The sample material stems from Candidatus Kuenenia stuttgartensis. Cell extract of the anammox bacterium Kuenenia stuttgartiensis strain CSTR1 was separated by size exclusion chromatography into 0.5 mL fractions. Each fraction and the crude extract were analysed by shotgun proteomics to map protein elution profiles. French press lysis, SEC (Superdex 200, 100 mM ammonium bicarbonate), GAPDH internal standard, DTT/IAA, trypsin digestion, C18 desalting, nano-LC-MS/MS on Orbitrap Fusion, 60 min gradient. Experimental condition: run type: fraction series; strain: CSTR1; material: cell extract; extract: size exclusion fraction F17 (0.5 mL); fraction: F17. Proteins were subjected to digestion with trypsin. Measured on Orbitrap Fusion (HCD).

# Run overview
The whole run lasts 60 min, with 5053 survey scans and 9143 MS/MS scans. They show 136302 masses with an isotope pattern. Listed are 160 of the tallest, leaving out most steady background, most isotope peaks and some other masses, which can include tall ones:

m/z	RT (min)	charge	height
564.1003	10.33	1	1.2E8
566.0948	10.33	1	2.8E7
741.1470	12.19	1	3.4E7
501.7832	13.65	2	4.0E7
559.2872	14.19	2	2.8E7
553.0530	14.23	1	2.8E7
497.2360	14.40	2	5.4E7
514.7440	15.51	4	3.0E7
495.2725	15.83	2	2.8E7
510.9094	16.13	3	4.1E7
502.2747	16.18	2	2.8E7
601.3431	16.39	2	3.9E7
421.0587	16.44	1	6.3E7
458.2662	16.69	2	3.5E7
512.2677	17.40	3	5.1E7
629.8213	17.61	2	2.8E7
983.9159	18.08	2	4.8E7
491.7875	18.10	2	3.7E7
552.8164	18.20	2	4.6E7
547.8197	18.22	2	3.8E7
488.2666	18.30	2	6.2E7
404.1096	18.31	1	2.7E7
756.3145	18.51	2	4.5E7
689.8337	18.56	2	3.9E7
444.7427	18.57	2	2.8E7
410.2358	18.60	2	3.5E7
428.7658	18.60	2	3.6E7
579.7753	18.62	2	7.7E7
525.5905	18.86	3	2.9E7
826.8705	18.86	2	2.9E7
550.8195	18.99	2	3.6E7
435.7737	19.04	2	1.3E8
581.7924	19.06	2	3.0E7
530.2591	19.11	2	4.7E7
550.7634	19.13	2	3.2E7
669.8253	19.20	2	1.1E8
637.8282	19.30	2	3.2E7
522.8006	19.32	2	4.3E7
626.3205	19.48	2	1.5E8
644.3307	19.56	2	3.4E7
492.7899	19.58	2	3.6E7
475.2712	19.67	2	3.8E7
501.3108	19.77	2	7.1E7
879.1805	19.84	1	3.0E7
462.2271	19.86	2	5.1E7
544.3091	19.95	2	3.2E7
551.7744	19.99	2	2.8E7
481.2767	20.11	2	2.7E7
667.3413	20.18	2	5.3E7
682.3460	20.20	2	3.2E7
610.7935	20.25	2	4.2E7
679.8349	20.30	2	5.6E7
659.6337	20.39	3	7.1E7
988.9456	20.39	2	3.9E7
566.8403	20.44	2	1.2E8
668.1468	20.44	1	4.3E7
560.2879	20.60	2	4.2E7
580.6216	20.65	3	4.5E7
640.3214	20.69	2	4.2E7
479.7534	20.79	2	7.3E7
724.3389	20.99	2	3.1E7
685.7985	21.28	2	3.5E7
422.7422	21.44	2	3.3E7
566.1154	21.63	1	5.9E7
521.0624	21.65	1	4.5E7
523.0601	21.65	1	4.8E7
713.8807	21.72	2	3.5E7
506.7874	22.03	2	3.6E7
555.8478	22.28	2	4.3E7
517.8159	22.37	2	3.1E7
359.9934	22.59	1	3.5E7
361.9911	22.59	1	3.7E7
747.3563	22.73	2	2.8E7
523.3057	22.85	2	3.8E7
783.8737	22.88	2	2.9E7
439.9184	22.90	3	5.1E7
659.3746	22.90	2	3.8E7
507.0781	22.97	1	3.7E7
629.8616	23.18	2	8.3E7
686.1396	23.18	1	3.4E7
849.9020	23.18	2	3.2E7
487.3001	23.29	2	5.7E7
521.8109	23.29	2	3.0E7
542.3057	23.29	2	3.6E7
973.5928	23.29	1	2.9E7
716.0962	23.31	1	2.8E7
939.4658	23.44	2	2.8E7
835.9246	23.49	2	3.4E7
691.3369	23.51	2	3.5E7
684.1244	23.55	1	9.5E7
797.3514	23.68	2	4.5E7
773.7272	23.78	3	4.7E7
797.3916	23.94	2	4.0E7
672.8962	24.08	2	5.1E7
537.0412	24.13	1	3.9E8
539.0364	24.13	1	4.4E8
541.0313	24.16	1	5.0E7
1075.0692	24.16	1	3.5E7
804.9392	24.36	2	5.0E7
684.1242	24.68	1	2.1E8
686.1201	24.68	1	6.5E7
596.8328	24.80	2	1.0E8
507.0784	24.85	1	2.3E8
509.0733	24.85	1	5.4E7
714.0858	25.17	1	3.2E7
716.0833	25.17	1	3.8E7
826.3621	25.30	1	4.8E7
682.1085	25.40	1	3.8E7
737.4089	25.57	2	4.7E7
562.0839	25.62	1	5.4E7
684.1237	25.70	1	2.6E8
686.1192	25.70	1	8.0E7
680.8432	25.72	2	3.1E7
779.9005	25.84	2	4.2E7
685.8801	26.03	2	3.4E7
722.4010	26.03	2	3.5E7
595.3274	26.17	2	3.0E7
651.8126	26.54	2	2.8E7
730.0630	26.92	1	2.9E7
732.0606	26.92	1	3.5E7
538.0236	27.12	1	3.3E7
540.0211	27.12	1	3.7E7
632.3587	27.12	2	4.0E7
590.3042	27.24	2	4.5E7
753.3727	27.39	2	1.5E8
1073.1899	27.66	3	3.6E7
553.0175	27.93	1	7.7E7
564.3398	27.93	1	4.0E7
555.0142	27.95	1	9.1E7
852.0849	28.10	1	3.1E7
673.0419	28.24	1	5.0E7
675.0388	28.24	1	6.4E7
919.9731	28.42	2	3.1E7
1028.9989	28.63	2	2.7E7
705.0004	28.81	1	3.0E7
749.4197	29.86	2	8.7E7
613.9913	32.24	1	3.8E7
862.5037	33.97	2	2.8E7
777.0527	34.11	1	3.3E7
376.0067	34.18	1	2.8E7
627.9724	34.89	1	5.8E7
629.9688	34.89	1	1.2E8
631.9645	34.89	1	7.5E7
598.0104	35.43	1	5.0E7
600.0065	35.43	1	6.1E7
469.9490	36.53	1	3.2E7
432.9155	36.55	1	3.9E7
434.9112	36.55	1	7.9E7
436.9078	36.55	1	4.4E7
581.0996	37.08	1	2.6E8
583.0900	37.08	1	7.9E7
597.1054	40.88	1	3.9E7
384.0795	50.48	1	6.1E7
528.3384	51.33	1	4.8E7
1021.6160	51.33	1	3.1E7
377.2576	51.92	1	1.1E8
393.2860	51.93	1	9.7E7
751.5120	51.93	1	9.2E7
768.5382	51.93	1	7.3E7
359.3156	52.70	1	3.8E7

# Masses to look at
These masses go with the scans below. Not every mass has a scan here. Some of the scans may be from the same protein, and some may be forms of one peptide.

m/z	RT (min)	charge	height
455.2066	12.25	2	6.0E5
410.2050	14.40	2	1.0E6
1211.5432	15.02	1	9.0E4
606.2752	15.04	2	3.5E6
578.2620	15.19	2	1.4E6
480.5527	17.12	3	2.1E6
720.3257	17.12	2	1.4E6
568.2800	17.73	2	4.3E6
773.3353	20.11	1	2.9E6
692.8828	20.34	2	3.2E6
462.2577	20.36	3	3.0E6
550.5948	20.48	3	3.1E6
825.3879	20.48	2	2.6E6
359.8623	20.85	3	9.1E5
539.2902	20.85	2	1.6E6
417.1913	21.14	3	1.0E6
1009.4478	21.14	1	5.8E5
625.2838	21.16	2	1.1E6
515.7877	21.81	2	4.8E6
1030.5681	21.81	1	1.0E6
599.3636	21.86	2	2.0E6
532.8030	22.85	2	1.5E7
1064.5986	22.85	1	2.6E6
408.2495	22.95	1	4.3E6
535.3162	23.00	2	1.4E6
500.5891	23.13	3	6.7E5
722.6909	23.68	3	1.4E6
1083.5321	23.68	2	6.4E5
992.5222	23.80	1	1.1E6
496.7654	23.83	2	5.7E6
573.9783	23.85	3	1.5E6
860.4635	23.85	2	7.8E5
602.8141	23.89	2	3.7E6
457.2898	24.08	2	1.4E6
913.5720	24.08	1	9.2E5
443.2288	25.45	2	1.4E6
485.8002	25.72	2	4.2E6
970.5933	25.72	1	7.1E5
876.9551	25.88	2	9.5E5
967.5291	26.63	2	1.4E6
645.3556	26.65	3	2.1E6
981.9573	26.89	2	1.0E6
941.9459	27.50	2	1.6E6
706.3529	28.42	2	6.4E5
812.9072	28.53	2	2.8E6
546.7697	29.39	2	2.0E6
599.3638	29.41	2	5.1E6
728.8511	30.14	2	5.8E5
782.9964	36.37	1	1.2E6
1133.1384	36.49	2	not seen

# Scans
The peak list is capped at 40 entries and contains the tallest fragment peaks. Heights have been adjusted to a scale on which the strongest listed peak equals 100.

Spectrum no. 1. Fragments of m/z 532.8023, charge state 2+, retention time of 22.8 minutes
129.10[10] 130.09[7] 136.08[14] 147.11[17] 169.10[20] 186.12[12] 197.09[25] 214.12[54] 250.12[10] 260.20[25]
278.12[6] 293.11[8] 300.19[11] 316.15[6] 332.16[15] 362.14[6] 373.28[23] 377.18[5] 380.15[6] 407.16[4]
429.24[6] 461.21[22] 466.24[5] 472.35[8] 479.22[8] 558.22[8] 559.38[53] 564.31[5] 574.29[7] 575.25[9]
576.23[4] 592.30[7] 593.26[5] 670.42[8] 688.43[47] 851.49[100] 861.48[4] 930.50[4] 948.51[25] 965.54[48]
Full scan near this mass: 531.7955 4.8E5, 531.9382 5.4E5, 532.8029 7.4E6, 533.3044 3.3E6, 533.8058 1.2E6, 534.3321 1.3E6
Putative IDs:
- VNYESVILK	confident
Peak assignments: [(147.11, "y1"), (260.20, "y2"), (373.28, "y3"), (472.35, "y4"), (559.38, "y5"), (688.43, "y6"), (851.49, "y7"), (965.54, "y8"), (214.12, "b2"), (377.18, "b3"), (593.26, "b5"), (129.10, "y1-H2O"), (130.09, "y1-NH3"), (670.42, "y6-H2O"), (948.51, "y8-NH3"), (197.09, "b2-NH3"), (575.25, "b5-H2O"), (576.23, "b5-NH3"), (186.12, "a2"), (250.12, "NY-CO internal"), (278.12, "NY internal"), (293.11, "YE internal"), (300.19, "SVI internal"), (316.15, "ESV internal"), (362.14, "YES-H2O internal"), (380.15, "YES internal"), (407.16, "NYE internal"), (429.24, "ESVI internal"), (479.22, "YESV internal"), (136.08, "Y immonium")]

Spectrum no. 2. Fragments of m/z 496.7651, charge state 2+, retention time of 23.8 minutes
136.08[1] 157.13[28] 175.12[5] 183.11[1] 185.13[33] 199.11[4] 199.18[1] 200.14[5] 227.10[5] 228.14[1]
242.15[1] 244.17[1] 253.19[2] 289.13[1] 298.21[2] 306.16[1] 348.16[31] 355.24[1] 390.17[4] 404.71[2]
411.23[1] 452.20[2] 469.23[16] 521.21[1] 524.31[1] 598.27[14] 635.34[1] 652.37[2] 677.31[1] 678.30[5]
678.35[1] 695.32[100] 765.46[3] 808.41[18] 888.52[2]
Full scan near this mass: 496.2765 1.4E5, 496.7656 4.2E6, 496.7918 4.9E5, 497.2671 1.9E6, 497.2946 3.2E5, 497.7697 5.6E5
Putative IDs:
- ALLPEYMR	confident
Peak assignments: [(175.12, "y1"), (306.16, "y2"), (469.23, "y3"), (598.27, "y4"), (695.32, "y5"), (348.16, "y5^2"), (808.41, "y6"), (404.71, "y6^2"), (185.13, "b2"), (298.21, "b3"), (524.31, "b5"), (289.13, "y2-NH3"), (452.20, "y3-NH3"), (677.31, "y5-H2O"), (678.30, "y5-NH3"), (157.13, "a2"), (199.11, "PE-CO internal"), (227.10, "PE internal"), (390.17, "PEY internal"), (521.21, "PEYM internal"), (136.08, "Y immonium")]

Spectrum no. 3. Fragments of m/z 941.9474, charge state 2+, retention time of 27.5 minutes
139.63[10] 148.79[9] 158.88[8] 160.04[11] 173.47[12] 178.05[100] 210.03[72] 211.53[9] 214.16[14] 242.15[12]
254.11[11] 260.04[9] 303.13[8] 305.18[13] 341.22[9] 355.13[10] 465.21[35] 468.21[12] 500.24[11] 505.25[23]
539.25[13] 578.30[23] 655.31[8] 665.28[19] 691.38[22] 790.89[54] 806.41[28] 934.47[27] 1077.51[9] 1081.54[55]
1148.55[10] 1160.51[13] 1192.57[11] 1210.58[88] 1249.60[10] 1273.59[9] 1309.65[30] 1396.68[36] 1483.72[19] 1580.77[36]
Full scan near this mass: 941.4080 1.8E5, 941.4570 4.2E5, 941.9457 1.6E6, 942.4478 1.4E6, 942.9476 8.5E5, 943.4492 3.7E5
Putative IDs:
- TSNPSSVEFQDLLC(cam)GTK	confident
Peak assignments: [(305.18, "y3"), (465.21, "y4"), (578.30, "y5"), (691.38, "y6"), (806.41, "y7"), (934.47, "y8"), (1081.54, "y9"), (1210.58, "y10"), (1309.65, "y11"), (1396.68, "y12"), (1483.72, "y13"), (1580.77, "y14"), (790.89, "y14^2"), (303.13, "b3"), (1192.57, "y10-H2O"), (655.31, "b7-H2O"), (500.24, "PSSVE internal")]

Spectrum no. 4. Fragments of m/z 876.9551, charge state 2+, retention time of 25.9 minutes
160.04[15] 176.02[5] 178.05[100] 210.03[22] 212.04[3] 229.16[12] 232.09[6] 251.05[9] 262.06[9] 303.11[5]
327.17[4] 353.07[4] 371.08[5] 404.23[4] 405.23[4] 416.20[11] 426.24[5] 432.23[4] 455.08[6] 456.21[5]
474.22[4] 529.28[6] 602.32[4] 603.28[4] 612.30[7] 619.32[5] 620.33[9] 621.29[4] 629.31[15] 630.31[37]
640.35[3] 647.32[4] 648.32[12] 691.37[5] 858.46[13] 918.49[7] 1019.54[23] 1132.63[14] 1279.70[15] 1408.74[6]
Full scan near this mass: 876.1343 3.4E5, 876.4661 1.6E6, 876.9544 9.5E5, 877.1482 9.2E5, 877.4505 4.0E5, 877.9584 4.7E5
Putative IDs:
- SGSLEFITNLSEEAKK	fairly confident
Peak assignments: [(691.37, "y6"), (918.49, "y8"), (1019.54, "y9"), (1132.63, "y10"), (1279.70, "y11"), (640.35, "y11^2"), (1408.74, "y12"), (232.09, "b3"), (474.22, "b5"), (621.29, "b6"), (327.17, "b4-H2O"), (456.21, "b5-H2O"), (603.28, "b6-H2O")]

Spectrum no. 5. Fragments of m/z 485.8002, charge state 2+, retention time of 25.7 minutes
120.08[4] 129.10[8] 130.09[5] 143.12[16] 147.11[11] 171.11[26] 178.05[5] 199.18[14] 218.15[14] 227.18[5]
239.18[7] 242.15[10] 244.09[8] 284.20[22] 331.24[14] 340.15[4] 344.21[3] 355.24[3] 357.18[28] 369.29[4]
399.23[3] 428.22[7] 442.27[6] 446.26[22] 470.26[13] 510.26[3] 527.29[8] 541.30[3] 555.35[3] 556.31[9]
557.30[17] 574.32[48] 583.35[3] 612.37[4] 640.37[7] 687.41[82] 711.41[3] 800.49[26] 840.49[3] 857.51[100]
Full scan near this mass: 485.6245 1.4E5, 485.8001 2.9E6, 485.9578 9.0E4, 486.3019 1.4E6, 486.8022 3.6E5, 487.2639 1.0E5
Putative IDs:
- LGLLQDIAK	confident
Peak assignments: [(147.11, "y1"), (218.15, "y2"), (331.24, "y3"), (446.26, "y4"), (574.32, "y5"), (687.41, "y6"), (344.21, "y6^2"), (800.49, "y7"), (857.51, "y8"), (171.11, "b2"), (284.20, "b3"), (640.37, "b6"), (129.10, "y1-H2O"), (130.09, "y1-NH3"), (556.31, "y5-H2O"), (557.30, "y5-NH3"), (840.49, "y8-NH3"), (143.12, "a2"), (612.37, "a6"), (199.18, "LL-CO internal"), (227.18, "LL internal"), (242.15, "LQ internal"), (244.09, "QD internal"), (355.24, "LLQ internal"), (357.18, "LQD internal"), (428.22, "QDIA internal"), (470.26, "LLQD internal")]

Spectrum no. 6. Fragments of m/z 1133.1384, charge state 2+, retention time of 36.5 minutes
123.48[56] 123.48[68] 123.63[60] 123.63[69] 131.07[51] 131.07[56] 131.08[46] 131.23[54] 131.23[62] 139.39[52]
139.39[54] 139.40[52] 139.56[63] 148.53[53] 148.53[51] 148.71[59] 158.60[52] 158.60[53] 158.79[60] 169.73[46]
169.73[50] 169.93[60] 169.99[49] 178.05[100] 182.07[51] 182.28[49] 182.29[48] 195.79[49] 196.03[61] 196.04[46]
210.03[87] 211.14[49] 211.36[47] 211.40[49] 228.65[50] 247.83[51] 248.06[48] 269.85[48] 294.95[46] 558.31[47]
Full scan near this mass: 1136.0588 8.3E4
Putative IDs: unknown

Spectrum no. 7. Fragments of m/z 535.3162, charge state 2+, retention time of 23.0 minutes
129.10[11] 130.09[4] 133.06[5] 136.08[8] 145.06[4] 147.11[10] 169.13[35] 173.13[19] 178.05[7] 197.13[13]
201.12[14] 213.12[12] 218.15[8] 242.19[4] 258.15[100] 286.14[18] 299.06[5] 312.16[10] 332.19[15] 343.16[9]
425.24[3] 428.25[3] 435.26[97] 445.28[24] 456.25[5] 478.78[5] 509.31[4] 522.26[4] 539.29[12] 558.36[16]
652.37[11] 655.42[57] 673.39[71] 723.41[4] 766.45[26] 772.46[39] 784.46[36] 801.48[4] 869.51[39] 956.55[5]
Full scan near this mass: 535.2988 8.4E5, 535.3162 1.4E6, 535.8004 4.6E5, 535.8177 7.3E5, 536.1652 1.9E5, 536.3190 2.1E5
Putative IDs:
- (pyro)-QLSSLINAIK	leaning
Peak assignments: [(147.11, "y1"), (445.28, "y4"), (558.36, "y5"), (312.16, "b3"), (129.10, "y1-H2O"), (130.09, "y1-NH3"), (242.19, "y2-H2O"), (428.25, "y4-NH3"), (197.13, "a2")]

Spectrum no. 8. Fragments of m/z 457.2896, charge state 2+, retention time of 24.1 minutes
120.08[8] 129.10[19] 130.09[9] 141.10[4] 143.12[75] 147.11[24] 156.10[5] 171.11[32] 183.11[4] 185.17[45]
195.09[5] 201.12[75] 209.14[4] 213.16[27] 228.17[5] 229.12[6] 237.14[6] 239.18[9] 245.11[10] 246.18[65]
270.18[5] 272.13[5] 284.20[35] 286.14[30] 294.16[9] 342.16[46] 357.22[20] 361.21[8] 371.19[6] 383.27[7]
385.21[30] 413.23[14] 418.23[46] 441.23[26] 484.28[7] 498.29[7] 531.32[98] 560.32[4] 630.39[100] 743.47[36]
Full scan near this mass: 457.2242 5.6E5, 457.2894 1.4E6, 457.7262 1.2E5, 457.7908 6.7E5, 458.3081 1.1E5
Putative IDs:
- GLIVIGDVK	confident
Peak assignments: [(147.11, "y1"), (246.18, "y2"), (361.21, "y3"), (418.23, "y4"), (531.32, "y5"), (630.39, "y6"), (743.47, "y7"), (171.11, "b2"), (284.20, "b3"), (383.27, "b4"), (129.10, "y1-H2O"), (130.09, "y1-NH3"), (228.17, "y2-H2O"), (143.12, "a2"), (185.17, "IV-CO internal"), (213.16, "IV internal"), (270.18, "VIG internal"), (272.13, "GDV internal"), (286.14, "IGD internal"), (385.21, "VIGD internal")]

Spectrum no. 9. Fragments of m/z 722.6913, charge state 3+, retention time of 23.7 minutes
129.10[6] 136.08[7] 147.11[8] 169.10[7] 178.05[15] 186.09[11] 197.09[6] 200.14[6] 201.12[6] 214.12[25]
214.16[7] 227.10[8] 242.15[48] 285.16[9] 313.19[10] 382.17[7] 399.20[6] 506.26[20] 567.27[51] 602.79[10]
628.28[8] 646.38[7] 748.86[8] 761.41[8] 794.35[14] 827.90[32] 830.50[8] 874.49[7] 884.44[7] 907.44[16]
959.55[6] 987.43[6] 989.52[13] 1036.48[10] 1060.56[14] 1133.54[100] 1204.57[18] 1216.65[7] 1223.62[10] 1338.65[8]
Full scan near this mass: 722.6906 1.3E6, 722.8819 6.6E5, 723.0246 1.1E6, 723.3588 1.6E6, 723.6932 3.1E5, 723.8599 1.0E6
Putative IDs:
- VNANIGTSADYADIDKELEK	confident
Peak assignments: [(147.11, "y1"), (646.38, "y5"), (761.41, "y6"), (874.49, "y7"), (989.52, "y8"), (1060.56, "y9"), (1223.62, "y10"), (1338.65, "y11"), (748.86, "y13^2"), (827.90, "y15^2"), (884.44, "y16^2"), (214.12, "b2"), (285.16, "b3"), (399.20, "b4"), (129.10, "y1-H2O"), (197.09, "b2-NH3"), (382.17, "b4-NH3"), (136.08, "Y immonium")]

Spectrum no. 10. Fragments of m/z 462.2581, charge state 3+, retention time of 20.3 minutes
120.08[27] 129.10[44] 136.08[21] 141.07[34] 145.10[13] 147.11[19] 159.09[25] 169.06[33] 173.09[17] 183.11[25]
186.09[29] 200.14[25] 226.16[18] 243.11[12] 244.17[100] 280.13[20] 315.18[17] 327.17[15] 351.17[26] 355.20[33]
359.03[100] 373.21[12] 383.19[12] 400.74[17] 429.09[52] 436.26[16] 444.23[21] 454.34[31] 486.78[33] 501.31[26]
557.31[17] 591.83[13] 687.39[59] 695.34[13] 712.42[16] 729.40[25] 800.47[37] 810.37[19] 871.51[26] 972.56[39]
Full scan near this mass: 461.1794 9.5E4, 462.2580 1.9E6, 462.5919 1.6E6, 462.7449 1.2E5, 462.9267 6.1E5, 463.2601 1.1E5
Putative IDs:
- ANQVTALWKEPK	confident
Peak assignments: [(147.11, "y1"), (244.17, "y2"), (373.21, "y3"), (501.31, "y4"), (687.39, "y5"), (800.47, "y6"), (400.74, "y6^2"), (871.51, "y7"), (436.26, "y7^2"), (972.56, "y8"), (486.78, "y8^2"), (186.09, "b2"), (129.10, "y1-H2O"), (226.16, "y2-H2O"), (355.20, "y3-H2O"), (591.83, "y10-NH3^2"), (169.06, "b2-NH3"), (145.10, "TA-CO internal"), (173.09, "TA internal"), (243.11, "NQ internal"), (315.18, "WK internal"), (444.23, "WKE internal"), (557.31, "LWKE internal"), (159.09, "W immonium")]

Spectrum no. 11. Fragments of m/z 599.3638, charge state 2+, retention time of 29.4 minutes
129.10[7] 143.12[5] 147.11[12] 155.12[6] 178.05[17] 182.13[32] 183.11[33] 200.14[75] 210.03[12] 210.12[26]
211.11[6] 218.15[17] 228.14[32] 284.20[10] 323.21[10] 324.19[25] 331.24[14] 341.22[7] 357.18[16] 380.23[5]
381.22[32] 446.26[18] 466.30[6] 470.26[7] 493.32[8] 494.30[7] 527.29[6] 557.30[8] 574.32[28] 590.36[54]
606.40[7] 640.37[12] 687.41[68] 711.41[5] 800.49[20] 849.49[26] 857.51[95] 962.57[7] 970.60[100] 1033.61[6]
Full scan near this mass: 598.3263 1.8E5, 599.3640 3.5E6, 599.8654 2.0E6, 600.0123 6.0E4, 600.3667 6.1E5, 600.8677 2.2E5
Compared with scan 5, this peptide measures about 227.13 Da heavier. Recurring here: scan 5's y1, y2, y3, y4, y5, y6, y7 and y8.
Putative IDs:
- QVLGLLQDIAK	confident
Peak assignments: [(147.11, "y1"), (218.15, "y2"), (331.24, "y3"), (446.26, "y4"), (574.32, "y5"), (687.41, "y6"), (800.49, "y7"), (857.51, "y8"), (970.60, "y9"), (228.14, "b2"), (341.22, "b3"), (129.10, "y1-H2O"), (557.30, "y5-NH3"), (210.12, "b2-H2O"), (211.11, "b2-NH3"), (323.21, "b3-H2O"), (324.19, "b3-NH3"), (380.23, "b4-H2O"), (381.22, "b4-NH3"), (493.32, "b5-H2O"), (494.30, "b5-NH3"), (606.40, "b6-H2O"), (849.49, "b8-H2O"), (962.57, "b9-H2O"), (1033.61, "b10-H2O"), (200.14, "a2"), (590.36, "precursor-H2O^2"), (284.20, "LGL internal"), (357.18, "LQD internal"), (470.26, "LLQD internal")]

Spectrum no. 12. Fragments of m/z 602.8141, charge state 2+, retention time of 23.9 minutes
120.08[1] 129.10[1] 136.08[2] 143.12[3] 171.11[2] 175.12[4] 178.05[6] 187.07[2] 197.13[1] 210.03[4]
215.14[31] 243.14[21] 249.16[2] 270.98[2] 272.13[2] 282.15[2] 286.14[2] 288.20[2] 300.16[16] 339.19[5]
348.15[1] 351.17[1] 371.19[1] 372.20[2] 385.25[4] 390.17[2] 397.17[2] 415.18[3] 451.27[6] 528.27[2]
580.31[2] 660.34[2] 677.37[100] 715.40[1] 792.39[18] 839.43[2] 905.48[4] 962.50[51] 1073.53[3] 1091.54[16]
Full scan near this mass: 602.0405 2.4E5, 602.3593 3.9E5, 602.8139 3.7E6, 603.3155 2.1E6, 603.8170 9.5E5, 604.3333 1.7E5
Putative IDs:
- IEGLDPEYIR	confident
Peak assignments: [(175.12, "y1"), (288.20, "y2"), (451.27, "y3"), (580.31, "y4"), (677.37, "y5"), (339.19, "y5^2"), (792.39, "y6"), (905.48, "y7"), (962.50, "y8"), (1091.54, "y9"), (243.14, "b2"), (300.16, "b3"), (528.27, "b5"), (660.34, "y5-NH3"), (1073.53, "y9-H2O"), (282.15, "b3-H2O"), (215.14, "a2"), (143.12, "GL-CO internal"), (171.11, "GL internal"), (187.07, "EG internal"), (286.14, "GLD internal"), (390.17, "PEY internal"), (415.18, "EGLD internal"), (136.08, "Y immonium")]

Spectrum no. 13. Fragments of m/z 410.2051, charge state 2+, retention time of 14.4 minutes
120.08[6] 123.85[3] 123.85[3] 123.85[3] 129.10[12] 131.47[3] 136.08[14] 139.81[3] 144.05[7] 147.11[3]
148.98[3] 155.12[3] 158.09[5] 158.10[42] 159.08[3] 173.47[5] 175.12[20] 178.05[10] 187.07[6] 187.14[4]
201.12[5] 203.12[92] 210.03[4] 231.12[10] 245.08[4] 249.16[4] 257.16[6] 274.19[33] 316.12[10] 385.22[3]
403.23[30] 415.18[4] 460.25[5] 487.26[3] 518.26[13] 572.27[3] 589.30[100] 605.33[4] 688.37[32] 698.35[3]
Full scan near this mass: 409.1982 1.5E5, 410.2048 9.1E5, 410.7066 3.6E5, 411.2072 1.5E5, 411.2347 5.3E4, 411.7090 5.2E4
Putative IDs:
- MVADEVR	confident
Peak assignments: [(175.12, "y1"), (274.19, "y2"), (403.23, "y3"), (518.26, "y4"), (589.30, "y5"), (688.37, "y6"), (231.12, "b2"), (158.09, "y1-NH3"), (257.16, "y2-NH3"), (385.22, "y3-H2O"), (572.27, "y5-NH3"), (203.12, "a2"), (159.08, "AD-CO internal"), (187.07, "AD internal"), (245.08, "DE internal"), (316.12, "ADE internal"), (415.18, "VADE internal")]

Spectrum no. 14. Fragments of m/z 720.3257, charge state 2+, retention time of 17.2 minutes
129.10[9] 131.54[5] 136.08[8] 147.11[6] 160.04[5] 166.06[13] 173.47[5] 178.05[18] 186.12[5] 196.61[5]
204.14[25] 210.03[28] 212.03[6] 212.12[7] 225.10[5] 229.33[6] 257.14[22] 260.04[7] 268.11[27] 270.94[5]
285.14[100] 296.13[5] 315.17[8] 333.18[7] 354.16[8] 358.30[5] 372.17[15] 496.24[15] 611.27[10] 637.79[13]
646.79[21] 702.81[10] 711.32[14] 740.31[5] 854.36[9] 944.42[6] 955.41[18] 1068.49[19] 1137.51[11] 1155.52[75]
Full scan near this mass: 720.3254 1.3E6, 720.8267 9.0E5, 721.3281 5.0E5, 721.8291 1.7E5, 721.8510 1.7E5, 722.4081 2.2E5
Putative IDs:
- FHSLTNEDYEGK	confident
Peak assignments: [(147.11, "y1"), (204.14, "y2"), (333.18, "y3"), (496.24, "y4"), (611.27, "y5"), (740.31, "y6"), (854.36, "y7"), (955.41, "y8"), (1068.49, "y9"), (1155.52, "y10"), (646.79, "y11^2"), (285.14, "b2"), (372.17, "b3"), (944.42, "b8"), (129.10, "y1-H2O"), (186.12, "y2-H2O"), (315.17, "y3-H2O"), (1137.51, "y10-H2O"), (637.79, "y11-H2O^2"), (354.16, "b3-H2O"), (257.14, "a2"), (711.32, "precursor-H2O^2"), (225.10, "HS internal"), (136.08, "Y immonium")]

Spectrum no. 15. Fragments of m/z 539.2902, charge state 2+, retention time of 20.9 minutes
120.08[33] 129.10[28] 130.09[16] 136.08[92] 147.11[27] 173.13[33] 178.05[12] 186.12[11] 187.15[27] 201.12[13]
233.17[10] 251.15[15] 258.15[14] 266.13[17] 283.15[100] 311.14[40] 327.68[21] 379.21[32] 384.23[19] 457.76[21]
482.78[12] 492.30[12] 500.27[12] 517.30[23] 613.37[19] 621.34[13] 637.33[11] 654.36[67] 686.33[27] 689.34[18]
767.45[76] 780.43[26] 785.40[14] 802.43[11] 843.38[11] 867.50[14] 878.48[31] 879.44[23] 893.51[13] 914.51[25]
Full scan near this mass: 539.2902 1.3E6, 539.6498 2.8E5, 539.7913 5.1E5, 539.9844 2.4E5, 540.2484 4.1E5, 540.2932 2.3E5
Putative IDs:
- YFLHQIEK	confident
Peak assignments: [(147.11, "y1"), (517.30, "y4"), (654.36, "y5"), (327.68, "y5^2"), (767.45, "y6"), (384.23, "y6^2"), (914.51, "y7"), (457.76, "y7^2"), (311.14, "b2"), (689.34, "b5"), (802.43, "b6"), (129.10, "y1-H2O"), (130.09, "y1-NH3"), (258.15, "y2-H2O"), (500.27, "y4-NH3"), (637.33, "y5-NH3"), (785.40, "b6-NH3"), (283.15, "a2"), (251.15, "LH internal"), (266.13, "HQ internal"), (379.21, "LHQ internal"), (492.30, "LHQI internal"), (120.08, "F immonium"), (136.08, "Y immonium")]

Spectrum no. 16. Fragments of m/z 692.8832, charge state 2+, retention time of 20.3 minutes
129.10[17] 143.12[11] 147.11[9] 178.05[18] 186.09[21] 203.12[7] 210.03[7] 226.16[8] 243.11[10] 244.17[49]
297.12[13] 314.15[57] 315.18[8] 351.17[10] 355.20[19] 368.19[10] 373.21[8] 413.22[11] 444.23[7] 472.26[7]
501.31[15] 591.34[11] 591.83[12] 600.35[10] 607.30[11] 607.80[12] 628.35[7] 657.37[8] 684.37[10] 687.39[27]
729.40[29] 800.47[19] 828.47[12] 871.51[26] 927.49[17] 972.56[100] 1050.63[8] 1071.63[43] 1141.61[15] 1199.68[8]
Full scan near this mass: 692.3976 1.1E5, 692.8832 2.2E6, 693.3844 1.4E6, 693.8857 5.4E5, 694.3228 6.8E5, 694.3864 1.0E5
Same neutral mass as scan 10, at another charge and at about the same time. Recurring here: scan 10's y1, y2, y3, y4, y5, y6, y7 and y8.
Putative IDs:
- ANQVTALWKEPK	confident
Peak assignments: [(147.11, "y1"), (244.17, "y2"), (373.21, "y3"), (501.31, "y4"), (687.39, "y5"), (800.47, "y6"), (871.51, "y7"), (972.56, "y8"), (1071.63, "y9"), (1199.68, "y10"), (600.35, "y10^2"), (657.37, "y11^2"), (186.09, "b2"), (314.15, "b3"), (413.22, "b4"), (1141.61, "b10"), (129.10, "y1-H2O"), (226.16, "y2-H2O"), (355.20, "y3-H2O"), (591.34, "y10-H2O^2"), (591.83, "y10-NH3^2"), (297.12, "b3-NH3"), (684.37, "precursor-NH3^2"), (243.11, "NQ internal"), (315.18, "WK internal"), (444.23, "WKE internal"), (472.26, "TALW internal")]

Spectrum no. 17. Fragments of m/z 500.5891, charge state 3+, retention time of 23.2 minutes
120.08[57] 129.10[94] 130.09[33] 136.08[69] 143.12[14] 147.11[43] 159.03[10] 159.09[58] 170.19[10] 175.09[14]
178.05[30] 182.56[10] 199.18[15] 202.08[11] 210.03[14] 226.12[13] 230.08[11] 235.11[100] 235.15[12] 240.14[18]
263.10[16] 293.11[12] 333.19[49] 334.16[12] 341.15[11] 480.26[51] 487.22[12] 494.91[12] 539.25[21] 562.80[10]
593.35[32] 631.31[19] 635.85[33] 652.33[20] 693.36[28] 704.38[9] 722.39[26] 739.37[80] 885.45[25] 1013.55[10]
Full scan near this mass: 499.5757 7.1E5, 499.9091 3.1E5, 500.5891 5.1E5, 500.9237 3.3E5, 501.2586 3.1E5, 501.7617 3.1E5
Putative IDs:
- NDKEKYEIFWK	confident
Peak assignments: [(147.11, "y1"), (333.19, "y2"), (480.26, "y3"), (593.35, "y4"), (722.39, "y5"), (885.45, "y6"), (1013.55, "y7"), (635.85, "y9^2"), (693.36, "y10^2"), (230.08, "b2"), (487.22, "b4"), (129.10, "y1-H2O"), (130.09, "y1-NH3"), (704.38, "y5-H2O"), (562.80, "y8-H2O^2"), (341.15, "b3-NH3"), (235.11, "b4-H2O^2"), (202.08, "a2"), (494.91, "precursor-NH3^3"), (293.11, "YE internal"), (334.16, "FW internal"), (120.08, "F immonium"), (136.08, "Y immonium"), (159.09, "W immonium")]

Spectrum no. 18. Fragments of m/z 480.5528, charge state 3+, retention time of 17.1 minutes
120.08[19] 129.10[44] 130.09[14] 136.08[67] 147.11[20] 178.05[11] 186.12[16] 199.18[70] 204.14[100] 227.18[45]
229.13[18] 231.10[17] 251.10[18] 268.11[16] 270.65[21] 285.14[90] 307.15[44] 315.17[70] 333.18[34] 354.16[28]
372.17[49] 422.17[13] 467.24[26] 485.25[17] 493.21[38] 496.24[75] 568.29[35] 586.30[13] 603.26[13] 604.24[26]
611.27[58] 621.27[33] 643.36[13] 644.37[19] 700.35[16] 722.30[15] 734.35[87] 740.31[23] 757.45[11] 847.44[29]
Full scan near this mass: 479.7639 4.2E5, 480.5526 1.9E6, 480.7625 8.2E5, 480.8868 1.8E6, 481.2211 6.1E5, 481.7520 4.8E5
The same neutral mass as scan 14, at another charge and at about the same time. The peaks in common include that scan's b2, b3, y1, y2, y3, y4, y5 and y6.
Putative IDs:
- FHSLTNEDYEGK	confident
Peak assignments: [(147.11, "y1"), (204.14, "y2"), (333.18, "y3"), (496.24, "y4"), (611.27, "y5"), (740.31, "y6"), (285.14, "b2"), (372.17, "b3"), (485.25, "b4"), (586.30, "b5"), (700.35, "b6"), (129.10, "y1-H2O"), (130.09, "y1-NH3"), (186.12, "y2-H2O"), (315.17, "y3-H2O"), (722.30, "y6-H2O"), (354.16, "b3-H2O"), (467.24, "b4-H2O"), (568.29, "b5-H2O"), (120.08, "F immonium"), (136.08, "Y immonium")]

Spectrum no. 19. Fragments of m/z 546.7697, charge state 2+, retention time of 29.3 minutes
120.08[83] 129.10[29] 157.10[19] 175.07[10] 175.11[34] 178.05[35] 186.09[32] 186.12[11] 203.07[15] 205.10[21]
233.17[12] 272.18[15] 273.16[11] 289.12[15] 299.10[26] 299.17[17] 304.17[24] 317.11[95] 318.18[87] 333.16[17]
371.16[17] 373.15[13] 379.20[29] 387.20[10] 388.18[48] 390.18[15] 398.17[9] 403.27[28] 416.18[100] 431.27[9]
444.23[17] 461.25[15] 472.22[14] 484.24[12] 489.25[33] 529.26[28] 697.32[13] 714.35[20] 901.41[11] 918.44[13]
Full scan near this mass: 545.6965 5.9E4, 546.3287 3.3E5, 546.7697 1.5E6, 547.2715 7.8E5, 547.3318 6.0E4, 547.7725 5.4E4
Putative IDs:
- DSNVIGQFGVG	confident
Peak assignments: [(175.11, "y2"), (379.20, "y4"), (203.07, "b2"), (317.11, "b3"), (416.18, "b4"), (529.26, "b5"), (714.35, "b7"), (918.44, "b9"), (157.10, "y2-H2O"), (299.10, "b3-H2O"), (398.17, "b4-H2O"), (697.32, "b7-NH3"), (901.41, "b9-NH3"), (175.07, "a2"), (289.12, "a3"), (388.18, "a4"), (186.09, "GQ internal"), (205.10, "FG internal"), (299.17, "IGQ internal"), (304.17, "FGV internal"), (333.16, "GQF internal"), (390.18, "GQFG internal"), (120.08, "F immonium")]

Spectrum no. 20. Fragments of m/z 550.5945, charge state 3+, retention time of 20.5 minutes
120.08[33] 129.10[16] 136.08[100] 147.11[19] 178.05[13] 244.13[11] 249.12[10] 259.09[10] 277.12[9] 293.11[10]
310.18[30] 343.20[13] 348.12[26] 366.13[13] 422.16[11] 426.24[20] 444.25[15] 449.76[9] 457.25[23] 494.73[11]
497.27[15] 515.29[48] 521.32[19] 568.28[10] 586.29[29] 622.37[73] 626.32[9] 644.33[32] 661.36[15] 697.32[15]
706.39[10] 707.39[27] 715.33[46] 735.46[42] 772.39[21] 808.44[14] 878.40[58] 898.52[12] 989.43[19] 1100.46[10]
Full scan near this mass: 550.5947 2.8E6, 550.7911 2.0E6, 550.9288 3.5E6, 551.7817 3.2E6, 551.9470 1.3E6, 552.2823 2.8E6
Putative IDs:
- KDVTAEQYEEFYK	confident
Peak assignments: [(147.11, "y1"), (310.18, "y2"), (457.25, "y3"), (586.29, "y4"), (715.33, "y5"), (878.40, "y6"), (244.13, "b2"), (343.20, "b3"), (444.25, "b4"), (515.29, "b5"), (644.33, "b6"), (772.39, "b7"), (129.10, "y1-H2O"), (568.28, "y4-H2O"), (697.32, "y5-H2O"), (989.43, "y7-NH3"), (494.73, "y7-H2O^2"), (426.24, "b4-H2O"), (497.27, "b5-H2O"), (626.32, "b6-H2O"), (249.12, "EF-CO internal"), (259.09, "EE internal"), (277.12, "EF internal"), (293.11, "YE internal"), (422.16, "YEE internal"), (120.08, "F immonium"), (136.08, "Y immonium")]

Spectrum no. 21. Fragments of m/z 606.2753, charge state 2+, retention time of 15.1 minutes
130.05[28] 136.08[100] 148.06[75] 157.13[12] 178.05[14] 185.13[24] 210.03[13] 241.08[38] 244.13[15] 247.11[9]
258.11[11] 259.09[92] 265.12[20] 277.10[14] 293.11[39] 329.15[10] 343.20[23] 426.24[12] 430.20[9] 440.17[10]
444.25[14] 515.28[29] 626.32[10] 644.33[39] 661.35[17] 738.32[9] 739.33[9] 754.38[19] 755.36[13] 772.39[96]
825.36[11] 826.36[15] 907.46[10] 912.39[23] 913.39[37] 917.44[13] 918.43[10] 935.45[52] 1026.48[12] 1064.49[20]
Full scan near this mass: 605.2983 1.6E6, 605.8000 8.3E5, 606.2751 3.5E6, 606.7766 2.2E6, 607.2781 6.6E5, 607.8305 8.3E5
Compared with scan 20, the neutral mass is about 438.23 Da lighter. The peaks in common include scan 20's b2, b3, b4, b5, b6 and b7. Shifted by that mass: scan 20's y4 to 148.06 (y1 here), y5 to 277.10 (y2 here), y6 to 440.17 (y3 here).
Putative IDs:
- KDVTAEQYEE	confident
Peak assignments: [(148.06, "y1"), (277.10, "y2"), (440.17, "y3"), (244.13, "b2"), (343.20, "b3"), (444.25, "b4"), (515.28, "b5"), (644.33, "b6"), (772.39, "b7"), (935.45, "b8"), (1064.49, "b9"), (130.05, "y1-H2O"), (259.09, "y2-H2O"), (426.24, "b4-H2O"), (626.32, "b6-H2O"), (754.38, "b7-H2O"), (755.36, "b7-NH3"), (917.44, "b8-H2O"), (918.43, "b8-NH3"), (907.46, "a8"), (258.11, "EQ internal"), (265.12, "YE-CO internal"), (293.11, "YE internal"), (329.15, "AEQ internal"), (430.20, "TAEQ internal"), (136.08, "Y immonium")]

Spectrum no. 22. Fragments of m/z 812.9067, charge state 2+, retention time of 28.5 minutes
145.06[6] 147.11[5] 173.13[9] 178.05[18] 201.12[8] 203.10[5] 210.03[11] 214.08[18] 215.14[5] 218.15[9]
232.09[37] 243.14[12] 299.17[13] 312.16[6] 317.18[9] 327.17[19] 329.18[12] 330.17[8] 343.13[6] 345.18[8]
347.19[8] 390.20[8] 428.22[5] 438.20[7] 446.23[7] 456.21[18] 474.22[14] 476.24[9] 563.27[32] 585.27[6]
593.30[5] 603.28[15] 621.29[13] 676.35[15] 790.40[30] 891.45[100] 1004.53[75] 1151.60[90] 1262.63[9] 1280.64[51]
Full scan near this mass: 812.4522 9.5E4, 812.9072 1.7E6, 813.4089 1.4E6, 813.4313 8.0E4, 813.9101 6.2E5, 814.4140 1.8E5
Compared with scan 4, the neutral mass is about 128.10 Da lighter. Recurring here: that scan's b3, b5 and b6. Moved by the same mass: scan 4's y6 to 563.27 (y5 here), y8 to 790.40 (y7 here), y9 to 891.45 (y8 here), y10 to 1004.53 (y9 here), y11 to 1151.60 (y10 here).
Putative IDs:
- SGSLEFITNLSEEAK	confident
Peak assignments: [(147.11, "y1"), (218.15, "y2"), (347.19, "y3"), (476.24, "y4"), (563.27, "y5"), (676.35, "y6"), (790.40, "y7"), (891.45, "y8"), (446.23, "y8^2"), (1004.53, "y9"), (1151.60, "y10"), (1280.64, "y11"), (145.06, "b2"), (232.09, "b3"), (345.18, "b4"), (474.22, "b5"), (621.29, "b6"), (201.12, "y2-NH3"), (329.18, "y3-H2O"), (330.17, "y3-NH3"), (1262.63, "y11-H2O"), (214.08, "b3-H2O"), (327.17, "b4-H2O"), (456.21, "b5-H2O"), (603.28, "b6-H2O"), (317.18, "a4"), (593.30, "a6"), (215.14, "IT internal"), (243.14, "LE internal"), (390.20, "LEF internal")]

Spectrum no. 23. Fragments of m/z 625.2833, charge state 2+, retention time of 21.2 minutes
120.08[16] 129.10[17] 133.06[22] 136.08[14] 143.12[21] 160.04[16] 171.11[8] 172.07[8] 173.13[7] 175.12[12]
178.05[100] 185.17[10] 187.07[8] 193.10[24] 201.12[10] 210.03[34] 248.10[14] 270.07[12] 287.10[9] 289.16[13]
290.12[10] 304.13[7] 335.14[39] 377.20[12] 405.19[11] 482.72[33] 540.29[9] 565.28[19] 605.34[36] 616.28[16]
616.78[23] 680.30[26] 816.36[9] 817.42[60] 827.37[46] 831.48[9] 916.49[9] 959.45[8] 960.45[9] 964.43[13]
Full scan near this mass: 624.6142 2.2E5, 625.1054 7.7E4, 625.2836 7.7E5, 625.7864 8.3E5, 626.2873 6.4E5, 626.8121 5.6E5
Putative IDs:
- EGVHFDFENR	confident
Peak assignments: [(175.12, "y1"), (289.16, "y2"), (565.28, "y4"), (680.30, "y5"), (827.37, "y6"), (964.43, "y7"), (482.72, "y7^2"), (187.07, "b2"), (405.19, "b4-H2O"), (616.28, "precursor-H2O^2"), (120.08, "F immonium"), (616.78, "precursor-H2O^2 isotope")]

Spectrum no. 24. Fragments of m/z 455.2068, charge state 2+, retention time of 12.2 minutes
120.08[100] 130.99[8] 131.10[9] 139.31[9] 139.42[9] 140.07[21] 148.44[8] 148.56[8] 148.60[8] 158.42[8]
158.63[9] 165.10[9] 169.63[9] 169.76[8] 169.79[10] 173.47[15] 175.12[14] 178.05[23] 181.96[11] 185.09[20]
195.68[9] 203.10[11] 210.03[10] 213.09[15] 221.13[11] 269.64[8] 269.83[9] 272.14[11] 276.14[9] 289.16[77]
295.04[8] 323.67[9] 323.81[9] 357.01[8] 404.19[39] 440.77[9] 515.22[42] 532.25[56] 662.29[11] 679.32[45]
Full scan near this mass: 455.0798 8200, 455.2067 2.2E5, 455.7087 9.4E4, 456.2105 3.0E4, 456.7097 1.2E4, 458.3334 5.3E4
Putative IDs:
- ETFQDNR	confident
Peak assignments: [(175.12, "y1"), (289.16, "y2"), (404.19, "y3"), (532.25, "y4"), (679.32, "y5"), (272.14, "y2-NH3"), (515.22, "y4-NH3"), (662.29, "y5-NH3"), (213.09, "b2-H2O"), (203.10, "a2"), (276.14, "FQ internal"), (120.08, "F immonium")]

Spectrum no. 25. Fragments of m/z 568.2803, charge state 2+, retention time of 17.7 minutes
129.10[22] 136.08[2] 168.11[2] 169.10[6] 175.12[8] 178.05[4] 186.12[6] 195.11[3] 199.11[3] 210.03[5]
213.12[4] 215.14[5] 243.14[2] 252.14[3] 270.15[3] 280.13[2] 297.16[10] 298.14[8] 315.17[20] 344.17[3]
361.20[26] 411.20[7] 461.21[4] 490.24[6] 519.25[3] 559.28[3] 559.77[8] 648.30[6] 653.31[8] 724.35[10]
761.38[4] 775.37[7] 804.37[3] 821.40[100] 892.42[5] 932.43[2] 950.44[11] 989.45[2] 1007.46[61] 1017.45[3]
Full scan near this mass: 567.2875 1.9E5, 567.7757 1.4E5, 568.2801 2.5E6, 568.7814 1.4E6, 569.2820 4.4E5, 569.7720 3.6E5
Putative IDs:
- KGEPAYEWR	confident
Peak assignments: [(175.12, "y1"), (361.20, "y2"), (490.24, "y3"), (653.31, "y4"), (724.35, "y5"), (821.40, "y6"), (411.20, "y6^2"), (950.44, "y7"), (1007.46, "y8"), (186.12, "b2"), (315.17, "b3"), (775.37, "b7"), (344.17, "y2-NH3"), (804.37, "y6-NH3"), (932.43, "y7-H2O"), (989.45, "y8-H2O"), (168.11, "b2-H2O"), (169.10, "b2-NH3"), (297.16, "b3-H2O"), (298.14, "b3-NH3"), (559.28, "precursor-H2O^2"), (559.77, "precursor-NH3^2"), (461.21, "EPAY internal"), (136.08, "Y immonium")]

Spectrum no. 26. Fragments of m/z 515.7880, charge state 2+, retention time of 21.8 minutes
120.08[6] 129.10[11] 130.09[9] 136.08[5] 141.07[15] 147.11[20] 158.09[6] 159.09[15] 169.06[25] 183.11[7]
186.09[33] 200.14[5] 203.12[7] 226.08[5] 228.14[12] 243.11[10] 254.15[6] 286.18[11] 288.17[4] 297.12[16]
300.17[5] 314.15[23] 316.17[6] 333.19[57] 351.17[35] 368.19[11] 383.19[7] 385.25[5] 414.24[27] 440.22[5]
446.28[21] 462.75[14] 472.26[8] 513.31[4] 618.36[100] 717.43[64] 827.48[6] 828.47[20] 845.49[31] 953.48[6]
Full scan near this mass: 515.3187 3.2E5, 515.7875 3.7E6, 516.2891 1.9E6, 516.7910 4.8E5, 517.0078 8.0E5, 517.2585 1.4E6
Against scan 16, this peptide measures about 354.19 Da lighter. The peaks in common include scan 16's b2, b3 and y1. Shifted by that mass: scan 16's y5 to 333.19 (y2 here), y6 to 446.28 (y3 here), y8 to 618.36 (y5 here), y9 to 717.43 (y6 here), y10 to 845.49 (y7 here).
Putative IDs:
- ANQVTALWK	confident
Peak assignments: [(147.11, "y1"), (333.19, "y2"), (446.28, "y3"), (618.36, "y5"), (717.43, "y6"), (845.49, "y7"), (186.09, "b2"), (314.15, "b3"), (129.10, "y1-H2O"), (130.09, "y1-NH3"), (316.17, "y2-NH3"), (827.48, "y7-H2O"), (828.47, "y7-NH3"), (414.24, "y7-H2O^2"), (169.06, "b2-NH3"), (297.12, "b3-NH3"), (158.09, "a2"), (200.14, "QV-CO internal"), (228.14, "QV internal"), (243.11, "NQ internal"), (286.18, "TAL internal"), (300.17, "LW internal"), (385.25, "VTAL internal"), (472.26, "TALW internal"), (159.09, "W immonium")]

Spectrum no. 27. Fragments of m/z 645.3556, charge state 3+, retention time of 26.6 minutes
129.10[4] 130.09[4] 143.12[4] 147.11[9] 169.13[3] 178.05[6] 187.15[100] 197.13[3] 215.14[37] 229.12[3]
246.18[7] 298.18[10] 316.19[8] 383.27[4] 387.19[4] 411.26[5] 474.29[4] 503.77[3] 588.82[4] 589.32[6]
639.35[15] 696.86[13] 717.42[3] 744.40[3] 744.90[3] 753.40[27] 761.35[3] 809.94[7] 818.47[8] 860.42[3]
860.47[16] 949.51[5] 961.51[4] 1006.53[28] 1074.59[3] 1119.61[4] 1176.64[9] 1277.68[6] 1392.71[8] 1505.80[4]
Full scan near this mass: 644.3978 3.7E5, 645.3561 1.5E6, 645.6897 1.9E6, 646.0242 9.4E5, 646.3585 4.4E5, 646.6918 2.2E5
Putative IDs:
- TLTIIDTGIGMTKDEVVK	confident
Peak assignments: [(147.11, "y1"), (246.18, "y2"), (474.29, "y4"), (589.32, "y5"), (717.42, "y6"), (818.47, "y7"), (949.51, "y8"), (1006.53, "y9"), (503.77, "y9^2"), (1119.61, "y10"), (1176.64, "y11"), (588.82, "y11^2"), (1277.68, "y12"), (639.35, "y12^2"), (1392.71, "y13"), (696.86, "y13^2"), (1505.80, "y14"), (753.40, "y14^2"), (809.94, "y15^2"), (860.47, "y16^2"), (215.14, "b2"), (316.19, "b3"), (129.10, "y1-H2O"), (130.09, "y1-NH3"), (744.40, "y14-H2O^2"), (197.13, "b2-H2O"), (298.18, "b3-H2O"), (411.26, "b4-H2O"), (187.15, "a2"), (229.12, "ID internal"), (387.19, "IDTG internal"), (744.90, "y14-H2O^2 isotope")]

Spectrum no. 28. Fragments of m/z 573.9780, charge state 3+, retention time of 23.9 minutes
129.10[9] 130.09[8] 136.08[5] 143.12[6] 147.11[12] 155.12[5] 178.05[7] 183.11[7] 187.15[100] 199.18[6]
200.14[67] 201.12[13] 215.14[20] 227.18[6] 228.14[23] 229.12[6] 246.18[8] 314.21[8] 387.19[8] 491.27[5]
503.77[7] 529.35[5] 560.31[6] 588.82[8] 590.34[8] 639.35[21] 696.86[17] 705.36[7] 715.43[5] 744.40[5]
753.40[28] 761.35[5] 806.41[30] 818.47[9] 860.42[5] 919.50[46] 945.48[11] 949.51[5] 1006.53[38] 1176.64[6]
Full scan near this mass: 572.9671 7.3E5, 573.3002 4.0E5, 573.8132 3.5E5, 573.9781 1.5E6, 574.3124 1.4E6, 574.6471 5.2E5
Compared with scan 27, this peptide measures about 214.13 Da lighter. Shared peaks include scan 27's y8, y9, y9^2, y11, y11^2, y12^2, y13^2 and y14^2.
Putative IDs:
- TIIDTGIGMTKDEVVK	confident
Peak assignments: [(147.11, "y1"), (246.18, "y2"), (818.47, "y7"), (949.51, "y8"), (1006.53, "y9"), (503.77, "y9^2"), (560.31, "y10^2"), (1176.64, "y11"), (588.82, "y11^2"), (639.35, "y12^2"), (696.86, "y13^2"), (753.40, "y14^2"), (215.14, "b2"), (129.10, "y1-H2O"), (130.09, "y1-NH3"), (744.40, "y14-H2O^2"), (187.15, "a2"), (199.18, "II-CO internal"), (201.12, "ID-CO internal"), (227.18, "II internal"), (228.14, "GIG internal"), (229.12, "ID internal"), (387.19, "IDTG internal")]

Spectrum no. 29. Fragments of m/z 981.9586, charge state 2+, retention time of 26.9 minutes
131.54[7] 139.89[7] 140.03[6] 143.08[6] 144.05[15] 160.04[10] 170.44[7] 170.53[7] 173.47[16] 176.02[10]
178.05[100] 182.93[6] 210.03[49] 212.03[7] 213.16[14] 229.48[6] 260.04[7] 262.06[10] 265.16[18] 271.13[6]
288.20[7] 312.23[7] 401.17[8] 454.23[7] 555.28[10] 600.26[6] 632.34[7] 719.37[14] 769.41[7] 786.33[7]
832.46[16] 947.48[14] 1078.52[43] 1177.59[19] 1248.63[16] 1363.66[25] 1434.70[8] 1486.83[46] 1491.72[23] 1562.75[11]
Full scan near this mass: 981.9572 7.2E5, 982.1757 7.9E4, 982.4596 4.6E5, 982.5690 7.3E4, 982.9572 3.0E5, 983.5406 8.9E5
Putative IDs:
- AAEEAGADAVMDLSTGGELR	confident
Peak assignments: [(288.20, "y2"), (632.34, "y6"), (719.37, "y7"), (832.46, "y8"), (947.48, "y9"), (1078.52, "y10"), (1177.59, "y11"), (1248.63, "y12"), (1363.66, "y13"), (1434.70, "y14"), (1491.72, "y15"), (1562.75, "y16"), (143.08, "b2"), (401.17, "b4"), (600.26, "b7"), (786.33, "b9")]

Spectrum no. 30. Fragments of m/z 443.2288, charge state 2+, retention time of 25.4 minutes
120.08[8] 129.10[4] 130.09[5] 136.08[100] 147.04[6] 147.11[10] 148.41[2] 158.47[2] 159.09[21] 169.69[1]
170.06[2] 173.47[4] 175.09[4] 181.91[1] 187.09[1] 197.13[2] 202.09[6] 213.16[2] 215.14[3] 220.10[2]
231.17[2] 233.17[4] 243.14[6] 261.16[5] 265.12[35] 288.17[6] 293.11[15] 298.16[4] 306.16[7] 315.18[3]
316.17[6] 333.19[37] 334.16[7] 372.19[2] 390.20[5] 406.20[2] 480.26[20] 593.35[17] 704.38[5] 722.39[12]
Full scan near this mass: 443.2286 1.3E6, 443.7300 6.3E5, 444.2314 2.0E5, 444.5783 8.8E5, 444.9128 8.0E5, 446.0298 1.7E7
Putative IDs: unassigned

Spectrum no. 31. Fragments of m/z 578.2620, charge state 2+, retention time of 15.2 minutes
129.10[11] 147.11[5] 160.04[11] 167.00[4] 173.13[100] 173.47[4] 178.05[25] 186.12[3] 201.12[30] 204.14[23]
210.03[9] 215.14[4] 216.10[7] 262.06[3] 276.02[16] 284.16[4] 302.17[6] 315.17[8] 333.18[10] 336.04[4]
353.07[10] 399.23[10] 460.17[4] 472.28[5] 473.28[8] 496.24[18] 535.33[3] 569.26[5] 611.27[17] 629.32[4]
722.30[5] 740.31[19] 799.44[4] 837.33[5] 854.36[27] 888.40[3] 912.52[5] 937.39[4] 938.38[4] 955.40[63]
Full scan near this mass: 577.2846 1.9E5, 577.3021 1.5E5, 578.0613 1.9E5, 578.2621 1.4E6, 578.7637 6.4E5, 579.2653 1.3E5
Relative to scan 18, this peptide measures about 284.13 Da lighter. Recurring here: scan 18's y1, y2, y3, y4, y5 and y6. Shifted by that mass: that scan's b4 to 201.12 (b2 here), b5 to 302.17 (b3 here).
Putative IDs:
- SLTNEDYEGK	confident
Peak assignments: [(147.11, "y1"), (204.14, "y2"), (333.18, "y3"), (496.24, "y4"), (611.27, "y5"), (740.31, "y6"), (854.36, "y7"), (955.40, "y8"), (201.12, "b2"), (302.17, "b3"), (129.10, "y1-H2O"), (186.12, "y2-H2O"), (315.17, "y3-H2O"), (722.30, "y6-H2O"), (837.33, "y7-NH3"), (937.39, "y8-H2O"), (938.38, "y8-NH3"), (284.16, "b3-H2O"), (173.13, "a2"), (569.26, "precursor-H2O^2"), (215.14, "LT internal"), (216.10, "TN internal"), (460.17, "TNED internal")]

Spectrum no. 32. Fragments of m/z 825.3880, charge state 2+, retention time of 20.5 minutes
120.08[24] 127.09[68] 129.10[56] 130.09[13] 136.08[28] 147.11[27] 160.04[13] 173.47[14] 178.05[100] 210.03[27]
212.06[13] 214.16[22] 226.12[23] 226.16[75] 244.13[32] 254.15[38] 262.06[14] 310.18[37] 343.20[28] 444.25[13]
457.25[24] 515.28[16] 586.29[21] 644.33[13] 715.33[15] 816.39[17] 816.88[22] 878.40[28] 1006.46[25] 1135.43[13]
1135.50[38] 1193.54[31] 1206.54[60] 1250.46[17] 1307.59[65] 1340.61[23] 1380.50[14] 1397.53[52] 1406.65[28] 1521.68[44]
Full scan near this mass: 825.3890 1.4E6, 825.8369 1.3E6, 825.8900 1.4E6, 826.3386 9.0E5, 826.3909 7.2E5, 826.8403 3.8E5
The same neutral mass as scan 20, in a different charge state and at about the same time. The peaks in common include that scan's b5, b6, y1, y2, y3, y4, y5 and y6.
Putative IDs:
- KDVTAEQYEEFYK	confident
Peak assignments: [(147.11, "y1"), (310.18, "y2"), (457.25, "y3"), (586.29, "y4"), (715.33, "y5"), (878.40, "y6"), (1006.46, "y7"), (1135.50, "y8"), (1206.54, "y9"), (1307.59, "y10"), (1406.65, "y11"), (1521.68, "y12"), (244.13, "b2"), (343.20, "b3"), (444.25, "b4"), (515.28, "b5"), (644.33, "b6"), (1193.54, "b10"), (1340.61, "b11"), (129.10, "y1-H2O"), (130.09, "y1-NH3"), (226.12, "b2-H2O"), (816.39, "precursor-H2O^2"), (816.88, "precursor-NH3^2"), (120.08, "F immonium"), (136.08, "Y immonium")]

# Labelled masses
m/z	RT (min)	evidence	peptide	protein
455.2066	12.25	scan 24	ETFQDNR	HtpG
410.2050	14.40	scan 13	MVADEVR	HtpG
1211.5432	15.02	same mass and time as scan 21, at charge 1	KDVTAEQYEE	HtpG
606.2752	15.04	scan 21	KDVTAEQYEE	HtpG
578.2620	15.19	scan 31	SLTNEDYEGK	HtpG
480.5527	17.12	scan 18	FHSLTNEDYEGK	HtpG
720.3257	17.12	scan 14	FHSLTNEDYEGK	HtpG
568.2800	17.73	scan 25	KGEPAYEWR	HtpG
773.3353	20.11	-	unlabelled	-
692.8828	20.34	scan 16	ANQVTALWKEPK	HtpG
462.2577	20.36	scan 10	ANQVTALWKEPK	HtpG
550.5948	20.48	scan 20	KDVTAEQYEEFYK	HtpG
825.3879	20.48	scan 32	KDVTAEQYEEFYK	HtpG
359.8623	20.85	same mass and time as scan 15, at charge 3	YFLHQIEK	HtpG
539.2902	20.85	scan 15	YFLHQIEK	HtpG
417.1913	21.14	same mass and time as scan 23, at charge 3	EGVHFDFENR	HtpG
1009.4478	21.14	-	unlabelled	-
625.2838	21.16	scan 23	EGVHFDFENR	HtpG
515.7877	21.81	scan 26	ANQVTALWK	HtpG
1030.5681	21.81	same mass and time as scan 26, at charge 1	ANQVTALWK	HtpG
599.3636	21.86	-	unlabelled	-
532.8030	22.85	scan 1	VNYESVILK	HtpG
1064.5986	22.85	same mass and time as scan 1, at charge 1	VNYESVILK	HtpG
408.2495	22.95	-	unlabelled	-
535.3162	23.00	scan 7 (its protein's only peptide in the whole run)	(pyro)-QLSSLINAIK (uncertain)	Uncharacterized protein (A0A2C9CBV7), if the peptide is right (rests on one peptide)
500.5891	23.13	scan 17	NDKEKYEIFWK	HtpG
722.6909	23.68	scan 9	VNANIGTSADYADIDKELEK	Strongly similar to thiamin biosynthesis protein ThiC (A0A2C9CCP6)
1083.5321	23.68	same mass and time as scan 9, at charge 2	VNANIGTSADYADIDKELEK	Strongly similar to thiamin biosynthesis protein ThiC (A0A2C9CCP6)
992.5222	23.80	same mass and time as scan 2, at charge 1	ALLPEYMR	HtpG
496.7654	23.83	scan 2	ALLPEYMR	HtpG
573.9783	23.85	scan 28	TIIDTGIGMTKDEVVK	HtpG
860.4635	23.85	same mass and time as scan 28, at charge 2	TIIDTGIGMTKDEVVK	HtpG
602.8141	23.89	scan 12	IEGLDPEYIR	Strongly similar to thiamin biosynthesis protein ThiC (A0A2C9CCP6)
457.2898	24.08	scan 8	GLIVIGDVK	pyrF
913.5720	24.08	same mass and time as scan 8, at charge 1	GLIVIGDVK	pyrF
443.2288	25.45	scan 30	unlabelled	-
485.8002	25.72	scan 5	LGLLQDIAK	HtpG
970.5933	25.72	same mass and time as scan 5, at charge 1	LGLLQDIAK	HtpG
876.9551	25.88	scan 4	SGSLEFITNLSEEAKK	HtpG
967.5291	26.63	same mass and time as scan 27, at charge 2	TLTIIDTGIGMTKDEVVK	HtpG
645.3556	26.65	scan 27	TLTIIDTGIGMTKDEVVK	HtpG
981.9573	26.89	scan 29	AAEEAGADAVMDLSTGGELR	Strongly similar to thiamin biosynthesis protein ThiC (A0A2C9CCP6)
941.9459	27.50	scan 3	TSNPSSVEFQDLLC(cam)GTK	pyrF
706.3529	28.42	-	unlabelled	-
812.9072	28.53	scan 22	SGSLEFITNLSEEAK	HtpG
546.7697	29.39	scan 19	DSNVIGQFGVG	HtpG
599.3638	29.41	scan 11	QVLGLLQDIAK	HtpG
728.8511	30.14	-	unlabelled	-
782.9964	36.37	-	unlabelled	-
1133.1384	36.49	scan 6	unlabelled	-

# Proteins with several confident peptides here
- Scans 1, 2, 4, 5, 10, 11, 13, 14, 15, 16, 17, 18, 19, 20, 21, 22, 23, 24, 25, 26, 27, 28, 31 and 32: 21 peptides of Chaperone protein HtpG (HtpG, Q1PZN3, Kuenenia stuttgartiensis). These scans cover residues 52-63, 79-96, 104-130, 136-142, 150-158, 165-172, 218-242, 274-282, 303-310, 328-334, 346-367 and 375-384 of its 636 residues.
- Scans 3 and 8: 2 peptides of Orotidine 5'-phosphate decarboxylase (pyrF, Q1Q1G1, Kuenenia stuttgartiensis). These scans cover residues 107-115 and 180-196 of its 322 residues.
- Scans 9, 12 and 29: 3 peptides of Strongly similar to thiamin biosynthesis protein ThiC (thiC_2, A0A2C9CCP6, Kuenenia stuttgartiensis). These scans cover residues 22-31, 63-82 and 85-104 of its 322 residues.